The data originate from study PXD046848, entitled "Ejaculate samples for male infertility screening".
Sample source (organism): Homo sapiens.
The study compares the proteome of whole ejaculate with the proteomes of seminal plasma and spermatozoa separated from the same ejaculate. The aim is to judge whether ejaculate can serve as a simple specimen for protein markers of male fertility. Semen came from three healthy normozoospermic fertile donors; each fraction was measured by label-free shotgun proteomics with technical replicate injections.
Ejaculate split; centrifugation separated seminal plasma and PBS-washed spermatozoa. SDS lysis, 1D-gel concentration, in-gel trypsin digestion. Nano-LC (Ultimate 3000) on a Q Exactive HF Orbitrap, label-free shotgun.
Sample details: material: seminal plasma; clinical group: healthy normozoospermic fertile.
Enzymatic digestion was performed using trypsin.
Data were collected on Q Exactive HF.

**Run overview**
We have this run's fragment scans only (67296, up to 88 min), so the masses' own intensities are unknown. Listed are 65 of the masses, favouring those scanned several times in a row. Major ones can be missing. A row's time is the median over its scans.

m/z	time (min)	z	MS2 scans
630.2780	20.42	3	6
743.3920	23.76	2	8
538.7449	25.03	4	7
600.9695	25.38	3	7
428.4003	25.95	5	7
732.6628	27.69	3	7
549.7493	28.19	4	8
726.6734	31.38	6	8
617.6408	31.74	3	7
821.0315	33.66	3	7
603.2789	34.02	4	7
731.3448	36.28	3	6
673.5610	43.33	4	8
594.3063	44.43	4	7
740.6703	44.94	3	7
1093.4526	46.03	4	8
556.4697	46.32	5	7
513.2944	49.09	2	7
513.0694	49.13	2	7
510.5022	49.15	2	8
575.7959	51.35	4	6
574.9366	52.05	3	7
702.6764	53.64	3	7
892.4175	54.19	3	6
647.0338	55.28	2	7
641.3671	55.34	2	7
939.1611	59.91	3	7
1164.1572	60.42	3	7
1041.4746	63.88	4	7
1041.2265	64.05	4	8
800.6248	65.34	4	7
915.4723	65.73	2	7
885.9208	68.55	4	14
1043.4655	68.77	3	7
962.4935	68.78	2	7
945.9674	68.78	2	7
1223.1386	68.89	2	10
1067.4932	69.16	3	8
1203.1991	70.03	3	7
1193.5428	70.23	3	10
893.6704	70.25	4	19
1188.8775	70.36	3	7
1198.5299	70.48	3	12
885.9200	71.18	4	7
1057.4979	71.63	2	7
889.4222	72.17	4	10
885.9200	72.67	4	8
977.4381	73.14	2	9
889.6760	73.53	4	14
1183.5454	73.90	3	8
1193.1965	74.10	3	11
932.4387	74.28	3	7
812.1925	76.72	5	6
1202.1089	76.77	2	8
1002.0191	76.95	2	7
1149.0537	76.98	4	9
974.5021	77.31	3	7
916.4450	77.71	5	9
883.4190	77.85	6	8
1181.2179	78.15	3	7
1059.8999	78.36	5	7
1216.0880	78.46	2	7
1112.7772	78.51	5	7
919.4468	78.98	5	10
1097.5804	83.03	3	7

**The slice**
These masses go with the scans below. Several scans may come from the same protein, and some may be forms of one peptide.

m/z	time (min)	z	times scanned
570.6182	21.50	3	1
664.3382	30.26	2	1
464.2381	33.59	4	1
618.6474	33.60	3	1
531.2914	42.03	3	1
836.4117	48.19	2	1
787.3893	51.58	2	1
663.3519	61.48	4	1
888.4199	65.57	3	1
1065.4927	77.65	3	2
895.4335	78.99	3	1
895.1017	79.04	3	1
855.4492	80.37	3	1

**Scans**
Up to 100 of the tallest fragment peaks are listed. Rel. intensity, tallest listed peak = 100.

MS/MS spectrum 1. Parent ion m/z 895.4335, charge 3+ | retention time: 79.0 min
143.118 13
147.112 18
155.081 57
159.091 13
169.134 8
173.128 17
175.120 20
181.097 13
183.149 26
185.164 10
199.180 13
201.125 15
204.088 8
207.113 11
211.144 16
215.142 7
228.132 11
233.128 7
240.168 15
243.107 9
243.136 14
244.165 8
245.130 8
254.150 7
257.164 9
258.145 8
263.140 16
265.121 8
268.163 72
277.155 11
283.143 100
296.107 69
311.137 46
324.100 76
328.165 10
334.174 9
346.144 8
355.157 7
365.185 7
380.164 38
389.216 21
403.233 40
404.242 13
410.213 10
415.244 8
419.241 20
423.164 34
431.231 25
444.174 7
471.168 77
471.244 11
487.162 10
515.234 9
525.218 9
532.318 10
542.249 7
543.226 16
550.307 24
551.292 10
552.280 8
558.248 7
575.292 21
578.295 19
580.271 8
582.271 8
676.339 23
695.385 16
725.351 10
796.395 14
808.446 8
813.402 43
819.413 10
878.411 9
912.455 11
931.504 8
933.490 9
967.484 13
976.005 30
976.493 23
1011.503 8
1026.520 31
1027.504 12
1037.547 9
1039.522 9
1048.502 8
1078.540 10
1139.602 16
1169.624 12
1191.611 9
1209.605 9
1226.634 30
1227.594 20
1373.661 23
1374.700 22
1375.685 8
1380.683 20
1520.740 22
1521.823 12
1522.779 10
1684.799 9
Proposed peptide: FYC[Carbamidomethyl]YVPGLYFFSLNVHTWNQK via the M+1 peak
Confidence: near certain, 99%
Identified fragments:
a(2): 283.143
b(3): 471.168
internal PGL: 268.163
b(2): 311.137
y(6): 813.402
y(8): 1026.520
y(16) 2+: 976.005
y(10): 1226.634
internal PGLY: 431.231
y(5): 676.339
y(12): 1520.740
y(3): 389.216
y(4): 575.292
internal PGLYF: 578.295
y(1): 147.112
y(9): 1139.602
imm W: 159.091
y(16)-NH3 2+: 967.484
y(7): 912.455
internal YC[Carbamidomethyl]Y: 487.162
y(10)-NH3: 1209.605
internal GLY: 334.174
y(2)-NH3: 258.145
internal VPG: 254.150

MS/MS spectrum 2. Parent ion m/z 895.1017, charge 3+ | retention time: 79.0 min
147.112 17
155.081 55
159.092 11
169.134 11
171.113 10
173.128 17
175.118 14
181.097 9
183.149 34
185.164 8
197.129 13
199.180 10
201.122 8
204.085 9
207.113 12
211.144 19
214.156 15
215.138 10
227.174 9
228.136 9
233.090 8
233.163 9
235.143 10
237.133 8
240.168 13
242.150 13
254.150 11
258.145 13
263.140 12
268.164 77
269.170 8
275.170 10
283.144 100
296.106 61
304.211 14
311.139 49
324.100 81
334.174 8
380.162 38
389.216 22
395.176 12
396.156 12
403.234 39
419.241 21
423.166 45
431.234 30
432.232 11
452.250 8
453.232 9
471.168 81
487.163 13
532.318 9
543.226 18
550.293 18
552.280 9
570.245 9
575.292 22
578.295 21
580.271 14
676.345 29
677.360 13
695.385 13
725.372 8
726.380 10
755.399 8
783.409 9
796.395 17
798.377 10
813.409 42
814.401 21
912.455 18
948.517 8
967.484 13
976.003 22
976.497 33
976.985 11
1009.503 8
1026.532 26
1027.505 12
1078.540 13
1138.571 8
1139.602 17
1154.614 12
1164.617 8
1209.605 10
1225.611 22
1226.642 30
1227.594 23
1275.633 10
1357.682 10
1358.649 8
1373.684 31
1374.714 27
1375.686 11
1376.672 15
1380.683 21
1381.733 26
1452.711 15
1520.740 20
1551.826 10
Proposed peptide: FYC[Carbamidomethyl]YVPGLYFFSLNVHTWNQK
Confidence: near certain, 99%
Identified fragments:
a(2): 283.144
b(3): 471.168
internal PGL: 268.164
b(2): 311.139
internal C[Carbamidomethyl]YV: 423.166
y(6): 813.409
y(16) 2+ isotope: 976.497
y(11): 1373.684
y(10): 1226.642
y(5): 676.345
y(3): 389.216
y(16) 2+: 976.003
y(4): 575.292
internal PGLYF: 578.295
y(12): 1520.740
y(7): 912.455
y(9): 1139.602
y(1): 147.112
internal YC[Carbamidomethyl]Y: 487.163
y(2)-NH3: 258.145
y(16)-NH3 2+: 967.484
internal VPG: 254.150
imm W: 159.092
y(2): 275.170
y(10)-NH3: 1209.605
internal GLY: 334.174
y(8)-NH3: 1009.503

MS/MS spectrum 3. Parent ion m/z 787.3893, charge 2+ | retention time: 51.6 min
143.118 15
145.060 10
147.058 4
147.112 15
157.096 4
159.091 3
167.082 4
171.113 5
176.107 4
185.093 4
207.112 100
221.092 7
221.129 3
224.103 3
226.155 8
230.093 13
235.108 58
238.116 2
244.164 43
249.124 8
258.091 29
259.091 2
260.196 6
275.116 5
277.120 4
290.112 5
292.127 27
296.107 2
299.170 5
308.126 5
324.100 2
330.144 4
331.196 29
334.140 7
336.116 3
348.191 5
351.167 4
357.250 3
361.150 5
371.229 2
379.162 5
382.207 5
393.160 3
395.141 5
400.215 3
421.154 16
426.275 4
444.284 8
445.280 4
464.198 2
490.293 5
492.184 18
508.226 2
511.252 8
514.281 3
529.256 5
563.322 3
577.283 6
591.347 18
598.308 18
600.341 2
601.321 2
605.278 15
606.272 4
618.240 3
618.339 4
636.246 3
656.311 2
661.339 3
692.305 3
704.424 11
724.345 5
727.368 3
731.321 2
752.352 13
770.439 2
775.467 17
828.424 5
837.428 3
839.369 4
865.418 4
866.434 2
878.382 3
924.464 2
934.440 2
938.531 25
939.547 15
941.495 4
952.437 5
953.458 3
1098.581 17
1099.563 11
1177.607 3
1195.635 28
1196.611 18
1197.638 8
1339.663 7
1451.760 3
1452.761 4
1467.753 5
Proposed peptide: AYGSPC[Carbamidomethyl]YALFLSPK
Confidence: near certain, 99%
Identified fragments:
a(2): 207.112
b(2): 235.108
y(2): 244.164
y(3): 331.196
internal PC[Carbamidomethyl]: 258.091
y(10): 1195.635
b(3): 292.127
y(8): 938.531
y(5): 591.347
y(10) 2+: 598.308
y(9): 1098.581
y(7): 775.467
internal PC[Carbamidomethyl]Y: 421.154
y(1): 147.112
internal PC[Carbamidomethyl]-CO: 230.093
y(6): 704.424
internal GS: 145.060
y(2)-H2O: 226.155
y(4): 444.284
y(12): 1339.663
internal YG: 221.092
b(4): 379.162
internal YGS-H2O: 290.112
internal YGS: 308.126
internal YAL: 348.191
b(4)-H2O: 361.150
internal SP-CO: 157.096
a(4): 351.167
y(4)-H2O: 426.275
internal SP: 185.093
internal ALFL: 445.280
internal SP-H2O: 167.082
y(12)-H2O 2+: 661.339
y(10)-H2O: 1177.607
b(6)-H2O: 618.240
b(6): 636.246
internal C[Carbamidomethyl]Y: 324.100
internal C[Carbamidomethyl]Y-CO: 296.107

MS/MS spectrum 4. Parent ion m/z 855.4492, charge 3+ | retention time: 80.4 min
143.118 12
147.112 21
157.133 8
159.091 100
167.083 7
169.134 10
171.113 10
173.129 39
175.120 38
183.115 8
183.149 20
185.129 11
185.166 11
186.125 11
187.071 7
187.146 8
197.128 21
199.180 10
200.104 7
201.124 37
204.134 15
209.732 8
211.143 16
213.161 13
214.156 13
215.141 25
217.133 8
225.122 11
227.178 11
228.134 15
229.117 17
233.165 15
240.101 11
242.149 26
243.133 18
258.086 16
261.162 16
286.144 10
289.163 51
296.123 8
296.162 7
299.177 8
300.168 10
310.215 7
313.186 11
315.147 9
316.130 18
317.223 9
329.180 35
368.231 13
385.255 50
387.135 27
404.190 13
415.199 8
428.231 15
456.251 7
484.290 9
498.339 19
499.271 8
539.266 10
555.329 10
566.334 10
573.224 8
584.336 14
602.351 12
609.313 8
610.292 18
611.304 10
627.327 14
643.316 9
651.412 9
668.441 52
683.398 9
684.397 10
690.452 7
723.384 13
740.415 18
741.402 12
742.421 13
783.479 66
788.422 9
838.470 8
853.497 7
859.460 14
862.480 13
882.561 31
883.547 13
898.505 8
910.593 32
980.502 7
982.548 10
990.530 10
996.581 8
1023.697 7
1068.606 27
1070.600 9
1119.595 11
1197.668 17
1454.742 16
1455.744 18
Proposed peptide: QLWQALLEQPC[Carbamidomethyl]EWVDGLLPLR
Confidence: near certain, 99%
Identified fragments:
imm W: 159.091
y(7): 783.479
y(6): 668.441
y(3): 385.255
y(1): 175.120
internal PC[Carbamidomethyl]E: 387.135
y(9): 1068.606
b(2): 242.149
y(4): 498.339
y(12) isotope: 1455.744
b(6): 740.415
b(5)-NH3: 610.292
y(10): 1197.668
y(12): 1454.742
b(3): 428.231
b(5): 627.327
a(2): 214.156
b(6)-NH3: 723.384
y(3)-NH3: 368.231
internal QAL: 313.186
b(2)-NH3: 225.122
b(8): 982.548
b(4)-NH3: 539.266
y(6)-NH3: 651.412
internal EWV: 415.199
internal LWQA: 499.271
b(5)-H2O: 609.313
b(7): 853.497

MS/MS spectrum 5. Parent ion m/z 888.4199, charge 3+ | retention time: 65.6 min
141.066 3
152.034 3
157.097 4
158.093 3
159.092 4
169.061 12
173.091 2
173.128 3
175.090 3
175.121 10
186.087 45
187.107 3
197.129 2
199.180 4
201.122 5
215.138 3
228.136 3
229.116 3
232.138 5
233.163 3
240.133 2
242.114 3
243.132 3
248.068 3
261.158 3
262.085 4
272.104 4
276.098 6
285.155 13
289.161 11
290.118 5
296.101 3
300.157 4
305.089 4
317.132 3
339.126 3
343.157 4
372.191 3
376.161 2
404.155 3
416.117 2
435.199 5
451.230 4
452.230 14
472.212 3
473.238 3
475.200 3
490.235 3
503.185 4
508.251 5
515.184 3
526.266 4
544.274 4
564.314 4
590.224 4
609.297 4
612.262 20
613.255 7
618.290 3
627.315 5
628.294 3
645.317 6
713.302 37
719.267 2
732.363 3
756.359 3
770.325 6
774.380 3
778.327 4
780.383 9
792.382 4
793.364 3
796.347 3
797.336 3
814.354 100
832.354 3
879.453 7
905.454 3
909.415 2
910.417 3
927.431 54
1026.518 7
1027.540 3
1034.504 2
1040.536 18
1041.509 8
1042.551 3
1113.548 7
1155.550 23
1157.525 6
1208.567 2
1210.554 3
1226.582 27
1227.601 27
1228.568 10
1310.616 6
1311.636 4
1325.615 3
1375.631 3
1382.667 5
Proposed peptide: GQVSTATFLESC[Carbamidomethyl]GVADLITTC[Carbamidomethyl]YGGR
Confidence: near certain, 99%
Identified fragments:
y(7): 814.354
y(8): 927.431
b(2): 186.087
y(6): 713.302
y(11): 1226.582
y(10): 1155.550
y(5): 612.262
y(9): 1040.536
y(4): 452.230
b(3): 285.155
b(2)-NH3: 169.061
y(3): 289.161
y(1): 175.121
b(7): 645.317
internal DL-CO: 201.122
y(13): 1382.667
y(2): 232.138
b(7)-H2O: 627.315
y(4)-NH3: 435.199
internal ADL: 300.157
internal SC[Carbamidomethyl]G: 305.089
internal TC[Carbamidomethyl]: 262.085
b(8): 792.382
internal GV: 157.097
b(6): 544.274
b(6)-H2O: 526.266
y(7)-H2O: 796.347
b(8)-H2O: 774.380
internal IT: 215.138
internal DL: 229.116
internal LE: 243.132
y(8)-NH3: 910.417
b(7)-NH3: 628.294
y(7)-NH3: 797.336
b(4): 372.191
a(2): 158.093
internal VS: 187.107
b(5): 473.238
internal FL-CO: 233.163
internal FL: 261.158
internal QV: 228.136
internal SC[Carbamidomethyl]: 248.068
internal IT-H2O: 197.129
y(11)-H2O: 1208.567
internal TA: 173.091
y(8)-H2O: 909.415
b(10): 1034.504
Apparently also in the isolation window: AMSIM[Oxidation]NSFVTDIFER, 2+, precursor 888.91. Ions: b(3) 290.118, y(3) 451.230, y(4) 564.314, y(6) 780.383, y(7) 879.453, y(8) 1026.518, y(10) 1227.601

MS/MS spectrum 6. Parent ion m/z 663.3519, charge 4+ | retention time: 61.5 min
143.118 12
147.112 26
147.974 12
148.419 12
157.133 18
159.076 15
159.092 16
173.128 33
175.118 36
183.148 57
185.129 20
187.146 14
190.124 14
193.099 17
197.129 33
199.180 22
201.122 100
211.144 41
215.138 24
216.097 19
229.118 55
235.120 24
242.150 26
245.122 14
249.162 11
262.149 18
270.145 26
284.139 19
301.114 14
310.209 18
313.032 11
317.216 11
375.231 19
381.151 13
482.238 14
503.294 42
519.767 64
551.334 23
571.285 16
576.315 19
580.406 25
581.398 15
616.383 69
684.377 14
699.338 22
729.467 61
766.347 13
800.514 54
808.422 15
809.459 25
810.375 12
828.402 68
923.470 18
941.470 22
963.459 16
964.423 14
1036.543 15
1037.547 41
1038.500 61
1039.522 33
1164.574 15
Proposed peptide: DIIPHPSYLQEGSQGDIALLQLSR
Confidence: very likely, 90%
Identified fragments:
a(2): 201.122
y(5): 616.383
y(6): 729.467
b(2): 229.118
y(7): 800.514
y(4): 503.294
y(1): 175.118
y(3): 375.231
b(5): 576.315
y(2): 262.149
b(8): 923.470
b(9): 1036.543
internal QGD: 301.114
y(2)-NH3: 245.122

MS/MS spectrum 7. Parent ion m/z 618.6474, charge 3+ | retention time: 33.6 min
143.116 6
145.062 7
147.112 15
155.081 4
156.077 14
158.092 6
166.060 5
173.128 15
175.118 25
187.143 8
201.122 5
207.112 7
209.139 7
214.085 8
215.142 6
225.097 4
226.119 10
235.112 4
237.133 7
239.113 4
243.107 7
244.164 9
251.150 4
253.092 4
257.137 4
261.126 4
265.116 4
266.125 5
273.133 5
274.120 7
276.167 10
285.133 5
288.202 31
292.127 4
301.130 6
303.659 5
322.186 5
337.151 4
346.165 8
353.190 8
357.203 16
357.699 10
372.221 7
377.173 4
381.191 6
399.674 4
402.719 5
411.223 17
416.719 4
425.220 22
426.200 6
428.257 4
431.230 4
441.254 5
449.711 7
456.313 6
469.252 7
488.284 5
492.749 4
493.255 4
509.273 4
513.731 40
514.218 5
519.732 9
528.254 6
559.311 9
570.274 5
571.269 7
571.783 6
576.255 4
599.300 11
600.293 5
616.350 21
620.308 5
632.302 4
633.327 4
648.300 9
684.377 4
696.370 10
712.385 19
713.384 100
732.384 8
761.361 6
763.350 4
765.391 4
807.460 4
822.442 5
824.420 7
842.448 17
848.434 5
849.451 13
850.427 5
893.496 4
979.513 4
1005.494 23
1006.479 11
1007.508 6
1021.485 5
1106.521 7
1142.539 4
Proposed peptide: GSVHFALHYEPGAAELR
Confidence: near certain, 99%
Identified fragments:
y(7): 713.384
y(2): 288.202
y(1): 175.118
y(9): 1005.494
b(8) 2+: 425.220
y(6): 616.350
b(7): 712.385
y(8): 842.448
y(7) 2+: 357.203
b(8): 849.451
b(6): 599.300
y(7)-NH3: 696.370
b(3)-H2O: 226.119
y(5): 559.311
b(12) 2+: 648.300
a(4): 353.190
internal VH-CO: 209.139
internal HFAL: 469.252
y(8)-H2O: 824.420
internal VH: 237.133
b(10) 2+: 571.269
b(2): 145.062
internal PGAAE: 426.200
b(4): 381.191
internal HY: 301.130
y(1)-NH3: 158.092
b(5): 528.254
y(10) 2+: 571.783
internal ALH: 322.186
internal HF: 285.133
y(4): 488.284
internal HY-CO: 273.133
internal HF-CO: 257.137
y(10): 1142.539
internal LH: 251.150
a(7): 684.377
internal PG: 155.081

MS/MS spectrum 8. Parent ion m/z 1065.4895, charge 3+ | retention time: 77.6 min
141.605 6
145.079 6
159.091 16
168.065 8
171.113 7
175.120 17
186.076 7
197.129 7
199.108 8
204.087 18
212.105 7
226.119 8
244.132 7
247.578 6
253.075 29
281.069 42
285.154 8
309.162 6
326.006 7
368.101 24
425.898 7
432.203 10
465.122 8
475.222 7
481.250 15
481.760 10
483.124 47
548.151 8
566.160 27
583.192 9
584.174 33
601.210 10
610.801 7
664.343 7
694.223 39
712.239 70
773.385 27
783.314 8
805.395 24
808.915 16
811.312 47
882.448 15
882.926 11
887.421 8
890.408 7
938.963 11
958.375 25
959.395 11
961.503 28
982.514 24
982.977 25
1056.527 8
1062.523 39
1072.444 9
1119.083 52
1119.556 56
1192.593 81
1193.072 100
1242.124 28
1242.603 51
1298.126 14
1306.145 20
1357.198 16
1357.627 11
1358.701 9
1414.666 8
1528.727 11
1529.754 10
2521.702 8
Proposed peptide: C[Pyro-carbamidomethyl]HSDTQVFLC[Carbamidomethyl]SLFAPVC[Carbamidomethyl]LDRPIYPC[Carbamidomethyl]R
Confidence: likely, 75%
Next best: anything else - long shot, 25%
Identified fragments:
y(19) 2+: 1192.593
b(6): 712.239
b(7): 811.312
b(4): 483.124
b(2): 281.069
b(6)-H2O: 694.223
y(17) 2+: 1062.523
b(5): 584.174
a(2): 253.075
y(7): 961.503
y(20) 2+: 1242.124
b(5)-H2O: 566.160
y(12) 2+: 773.385
b(8): 958.375
y(16) 2+: 982.514
y(6): 805.395
b(3): 368.101
y(21) 2+: 1306.145
y(1): 175.120
y(13) 2+: 808.915
y(7) 2+: 481.250
y(14) 2+: 882.448
y(12)-NH3: 1528.727
y(3): 432.203
a(7): 783.314
b(4)-H2O: 465.122
internal PV: 197.129

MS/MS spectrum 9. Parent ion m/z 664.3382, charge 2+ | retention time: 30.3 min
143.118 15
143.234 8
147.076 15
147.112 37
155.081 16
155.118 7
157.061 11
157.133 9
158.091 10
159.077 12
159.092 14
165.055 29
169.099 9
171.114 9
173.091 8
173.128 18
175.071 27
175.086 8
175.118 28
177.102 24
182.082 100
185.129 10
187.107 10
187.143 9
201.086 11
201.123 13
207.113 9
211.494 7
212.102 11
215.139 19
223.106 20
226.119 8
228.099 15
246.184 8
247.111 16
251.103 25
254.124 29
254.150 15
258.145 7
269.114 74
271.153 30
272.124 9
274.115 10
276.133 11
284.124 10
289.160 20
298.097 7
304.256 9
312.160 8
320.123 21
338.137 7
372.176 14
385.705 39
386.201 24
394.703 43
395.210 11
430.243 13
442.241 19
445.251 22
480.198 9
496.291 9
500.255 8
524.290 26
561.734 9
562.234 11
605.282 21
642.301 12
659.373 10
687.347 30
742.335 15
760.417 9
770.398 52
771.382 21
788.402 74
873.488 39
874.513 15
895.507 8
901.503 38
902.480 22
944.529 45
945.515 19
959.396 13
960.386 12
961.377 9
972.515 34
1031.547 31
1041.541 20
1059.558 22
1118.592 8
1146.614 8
Proposed peptide: NRPGVYTLASSY
Confidence: near certain, 99%
Identified fragments:
y(1): 182.082
y(2): 269.114
b(7): 788.402
b(7)-H2O: 770.398
a(9): 944.529
b(7) 2+: 394.703
b(7)-H2O 2+: 385.705
a(8): 873.488
b(8): 901.503
b(9): 972.515
b(6): 687.347
b(2): 271.153
b(2)-NH3: 254.124
b(5): 524.290
y(2)-H2O: 251.103
b(10): 1059.558
b(7)-NH3: 771.382
b(10)-H2O: 1041.541
b(8)-H2O 2+: 442.241
internal PGV: 254.150
y(3)-H2O: 338.137

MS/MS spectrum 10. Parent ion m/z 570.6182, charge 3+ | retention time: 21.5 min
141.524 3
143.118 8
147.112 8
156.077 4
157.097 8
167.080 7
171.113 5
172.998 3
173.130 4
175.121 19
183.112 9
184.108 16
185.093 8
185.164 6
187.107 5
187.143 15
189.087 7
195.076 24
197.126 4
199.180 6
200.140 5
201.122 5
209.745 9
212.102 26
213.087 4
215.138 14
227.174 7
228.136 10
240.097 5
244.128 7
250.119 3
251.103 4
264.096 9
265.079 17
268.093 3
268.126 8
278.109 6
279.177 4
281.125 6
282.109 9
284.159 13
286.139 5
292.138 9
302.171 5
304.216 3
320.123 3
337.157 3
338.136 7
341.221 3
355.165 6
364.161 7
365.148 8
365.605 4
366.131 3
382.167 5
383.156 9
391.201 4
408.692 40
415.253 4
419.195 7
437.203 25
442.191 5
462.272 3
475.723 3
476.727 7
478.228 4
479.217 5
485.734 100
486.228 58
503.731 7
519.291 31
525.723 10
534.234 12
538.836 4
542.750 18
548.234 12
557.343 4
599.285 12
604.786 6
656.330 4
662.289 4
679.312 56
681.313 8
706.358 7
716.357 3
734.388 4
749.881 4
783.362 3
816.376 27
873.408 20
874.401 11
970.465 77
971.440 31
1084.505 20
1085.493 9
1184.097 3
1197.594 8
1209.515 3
Proposed peptide: NPSTILNPGHC[Carbamidomethyl]GSLSR
Confidence: near certain, 99%
Identified fragments:
y(9) 2+: 485.734
y(9): 970.465
y(6): 679.312
y(7) 2+: 408.692
y(5): 519.291
y(7): 816.376
b(2): 212.102
y(8) 2+: 437.203
b(2)-NH3: 195.076
y(10): 1084.505
y(8): 873.408
y(1): 175.121
y(10) 2+: 542.750
a(2): 184.108
internal TI: 215.138
internal STI-H2O: 284.159
y(11) 2+: 599.285
y(10)-NH3 2+: 534.234
internal LN: 228.136
internal SL-H2O: 183.112
b(4)-NH3: 383.156
b(3)-NH3: 282.109
internal PS-CO: 157.097
internal PS: 185.093
y(11): 1197.594
y(9)-H2O 2+: 476.727
y(13) 2+: 706.358
internal ST: 189.087
internal PS-H2O: 167.080
b(3)-H2O: 281.125
internal SL: 201.122
b(4)-H2O: 382.167
internal STI: 302.171
internal LN-CO: 200.140
internal PST: 286.139
internal SL-CO: 173.130
y(6)-NH3: 662.289
y(14) 2+: 749.881
y(4): 462.272
internal ILN: 341.221

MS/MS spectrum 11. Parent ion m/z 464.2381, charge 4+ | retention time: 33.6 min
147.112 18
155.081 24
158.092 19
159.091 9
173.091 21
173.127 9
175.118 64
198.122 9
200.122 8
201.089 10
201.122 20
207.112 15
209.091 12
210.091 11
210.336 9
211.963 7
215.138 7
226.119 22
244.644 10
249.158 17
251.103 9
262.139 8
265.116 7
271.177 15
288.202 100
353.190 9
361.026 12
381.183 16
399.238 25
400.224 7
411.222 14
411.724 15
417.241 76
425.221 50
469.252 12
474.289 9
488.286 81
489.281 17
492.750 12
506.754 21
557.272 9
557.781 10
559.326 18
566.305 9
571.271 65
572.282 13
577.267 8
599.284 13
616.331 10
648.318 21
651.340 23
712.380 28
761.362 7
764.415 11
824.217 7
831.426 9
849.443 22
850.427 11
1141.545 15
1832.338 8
Same neutral mass as scan 7, in a different charge state and at about the same time. Recurring here: that scan's b(4), b(7), b(8), b(8) 2+, b(10) 2+, y(1), y(2) and y(4).
Proposed peptide: GSVHFALHYEPGAAELR
Confidence: near certain, 99%
Identified fragments:
y(2): 288.202
y(4): 488.286
y(3): 417.241
b(10) 2+: 571.271
y(1): 175.118
b(8) 2+: 425.221
b(7): 712.380
y(3)-H2O: 399.238
internal PG: 155.081
b(3)-H2O: 226.119
b(8): 849.443
b(9) 2+: 506.754
internal AE-CO: 173.091
b(12) 2+: 648.318
y(1)-NH3: 158.092
y(5): 559.326
b(4): 381.183
y(2)-NH3: 271.177
b(10): 1141.545
b(6): 599.284
internal HFAL: 469.252
y(4) 2+: 244.644
y(6): 616.331
internal AE: 201.089
a(4): 353.190
b(8)-H2O: 831.426
y(3)-H2O 2+: 200.122
y(3)-NH3: 400.224

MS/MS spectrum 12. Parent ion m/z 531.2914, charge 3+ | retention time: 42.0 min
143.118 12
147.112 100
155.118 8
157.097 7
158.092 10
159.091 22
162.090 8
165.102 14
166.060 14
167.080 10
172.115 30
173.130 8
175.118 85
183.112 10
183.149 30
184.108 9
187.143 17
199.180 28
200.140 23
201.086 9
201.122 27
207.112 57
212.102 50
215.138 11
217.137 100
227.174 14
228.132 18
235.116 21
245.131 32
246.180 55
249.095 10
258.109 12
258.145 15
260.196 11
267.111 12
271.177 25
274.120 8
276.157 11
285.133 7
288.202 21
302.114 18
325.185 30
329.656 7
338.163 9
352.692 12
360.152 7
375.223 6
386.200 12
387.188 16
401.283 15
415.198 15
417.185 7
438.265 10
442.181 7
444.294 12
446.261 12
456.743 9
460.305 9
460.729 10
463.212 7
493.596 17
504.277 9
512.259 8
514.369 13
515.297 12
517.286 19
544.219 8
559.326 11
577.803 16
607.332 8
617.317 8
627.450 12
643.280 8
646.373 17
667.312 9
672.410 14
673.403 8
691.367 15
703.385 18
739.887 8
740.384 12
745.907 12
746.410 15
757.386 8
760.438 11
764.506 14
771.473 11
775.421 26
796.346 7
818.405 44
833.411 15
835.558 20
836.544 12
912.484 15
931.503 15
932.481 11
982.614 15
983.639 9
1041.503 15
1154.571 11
Proposed peptide: LPNLLEHESLAEVK
Confidence: very likely, 90%
Identified fragments:
y(1): 147.112
y(2): 246.180
b(3): 325.185
a(2): 183.149
y(7): 775.421
y(6): 646.373
y(13) 3+: 493.596
y(10) 2+: 577.803
y(9): 1041.503
y(12) 2+: 691.367
y(8): 912.484
y(4): 446.261
y(13) 2+ isotope: 740.384
b(4): 438.265
y(8) 2+: 456.743
y(13) 2+: 739.887
y(9)-H2O 2+: 512.259
y(3): 375.223

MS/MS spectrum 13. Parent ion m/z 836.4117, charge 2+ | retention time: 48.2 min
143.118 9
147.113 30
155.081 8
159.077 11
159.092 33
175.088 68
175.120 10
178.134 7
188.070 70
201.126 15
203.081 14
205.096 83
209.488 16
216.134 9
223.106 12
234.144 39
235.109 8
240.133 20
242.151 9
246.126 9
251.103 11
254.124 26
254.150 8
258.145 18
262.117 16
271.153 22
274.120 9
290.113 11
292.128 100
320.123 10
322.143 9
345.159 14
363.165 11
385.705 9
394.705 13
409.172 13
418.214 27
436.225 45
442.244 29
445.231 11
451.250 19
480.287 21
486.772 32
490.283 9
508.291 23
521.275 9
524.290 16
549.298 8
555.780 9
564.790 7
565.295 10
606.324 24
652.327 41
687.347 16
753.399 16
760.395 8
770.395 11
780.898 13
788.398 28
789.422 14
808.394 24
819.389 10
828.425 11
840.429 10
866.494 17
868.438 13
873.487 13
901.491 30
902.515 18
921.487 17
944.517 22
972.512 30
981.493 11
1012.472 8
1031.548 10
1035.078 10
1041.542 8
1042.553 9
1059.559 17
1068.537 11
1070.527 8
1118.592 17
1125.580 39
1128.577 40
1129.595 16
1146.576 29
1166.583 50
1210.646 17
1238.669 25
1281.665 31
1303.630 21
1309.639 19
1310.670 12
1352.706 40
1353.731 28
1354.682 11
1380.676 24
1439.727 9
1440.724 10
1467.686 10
Compared with scan 9, the neutral mass is about 344.15 Da heavier. Shared peaks include that scan's b(2), b(5), b(6), b(7), b(7) 2+, b(8), b(9) and b(10).
Proposed peptide: NRPGVYTLASSYASW
Confidence: near certain, 99%
Identified fragments:
y(2): 292.128
y(1): 205.096
b(11)-H2O: 1128.577
imm W: 159.092
b(9) 2+: 486.772
b(9): 972.512
b(8): 901.491
b(8)-H2O 2+: 442.244
b(11): 1146.576
b(7): 788.398
b(2)-NH3: 254.124
b(13): 1380.676
b(2): 271.153
b(8) 2+: 451.250
b(12): 1309.639
b(10): 1059.559
a(11): 1118.592
b(6): 687.347
b(5): 524.290
y(3)-H2O: 345.159
a(8): 873.487
b(7) 2+: 394.705
internal ASSY: 409.172
b(7)-H2O: 770.395
y(3): 363.165
b(11)-NH3 2+: 565.295
b(7)-H2O 2+: 385.705
y(2)-H2O: 274.120
b(10)-H2O isotope: 1042.553
b(10)-H2O 2+: 521.275
b(10)-H2O: 1041.542
internal PGV: 254.150
b(11)-H2O 2+: 564.790

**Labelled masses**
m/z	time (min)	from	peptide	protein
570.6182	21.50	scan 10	NPSTILNPGHC[Carbamidomethyl]GSLSR	REG3G
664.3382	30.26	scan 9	NRPGVYTLASSY	PRSS8
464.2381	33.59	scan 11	GSVHFALHYEPGAAELR	SYTL1
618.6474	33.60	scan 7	GSVHFALHYEPGAAELR	SYTL1
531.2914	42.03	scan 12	LPNLLEHESLAEVK	SFRP5
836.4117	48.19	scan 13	NRPGVYTLASSYASW	PRSS8
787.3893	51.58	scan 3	AYGSPC[Carbamidomethyl]YALFLSPK	REG3G
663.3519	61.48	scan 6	DIIPHPSYLQEGSQGDIALLQLSR	PRSS8
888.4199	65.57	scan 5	GQVSTATFLESC[Carbamidomethyl]GVADLITTC[Carbamidomethyl]YGGR	GPD1L
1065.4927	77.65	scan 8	C[Pyro-carbamidomethyl]HSDTQVFLC[Carbamidomethyl]SLFAPVC[Carbamidomethyl]LDRPIYPC[Carbamidomethyl]R (uncertain)	SFRP5, if the peptide is right
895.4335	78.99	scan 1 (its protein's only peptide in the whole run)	FYC[Carbamidomethyl]YVPGLYFFSLNVHTWNQK via the M+1 peak	C1QTNF1 (rests on one peptide)
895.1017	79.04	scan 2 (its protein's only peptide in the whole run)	FYC[Carbamidomethyl]YVPGLYFFSLNVHTWNQK	C1QTNF1 (rests on one peptide)
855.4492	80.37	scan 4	QLWQALLEQPC[Carbamidomethyl]EWVDGLLPLR	SYTL1

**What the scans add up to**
- Scans 3 and 10: 2 peptides of Regenerating islet-derived protein 3-gamma (REG3G, Q6UW15). These scans cover residues 46-59 and 136-151 of its 175 residues.
- Scans 4, 7 and 11: 2 peptides of Synaptotagmin-like protein 1 (SYTL1, Q8IYJ3). These scans cover residues 268-284 and 535-555 of its 562 residues.
- Scans 6, 9 and 13: 3 peptides of Prostasin (PRSS8, Q16651). These scans cover residues 119-142 and 266-280 of its 343 residues.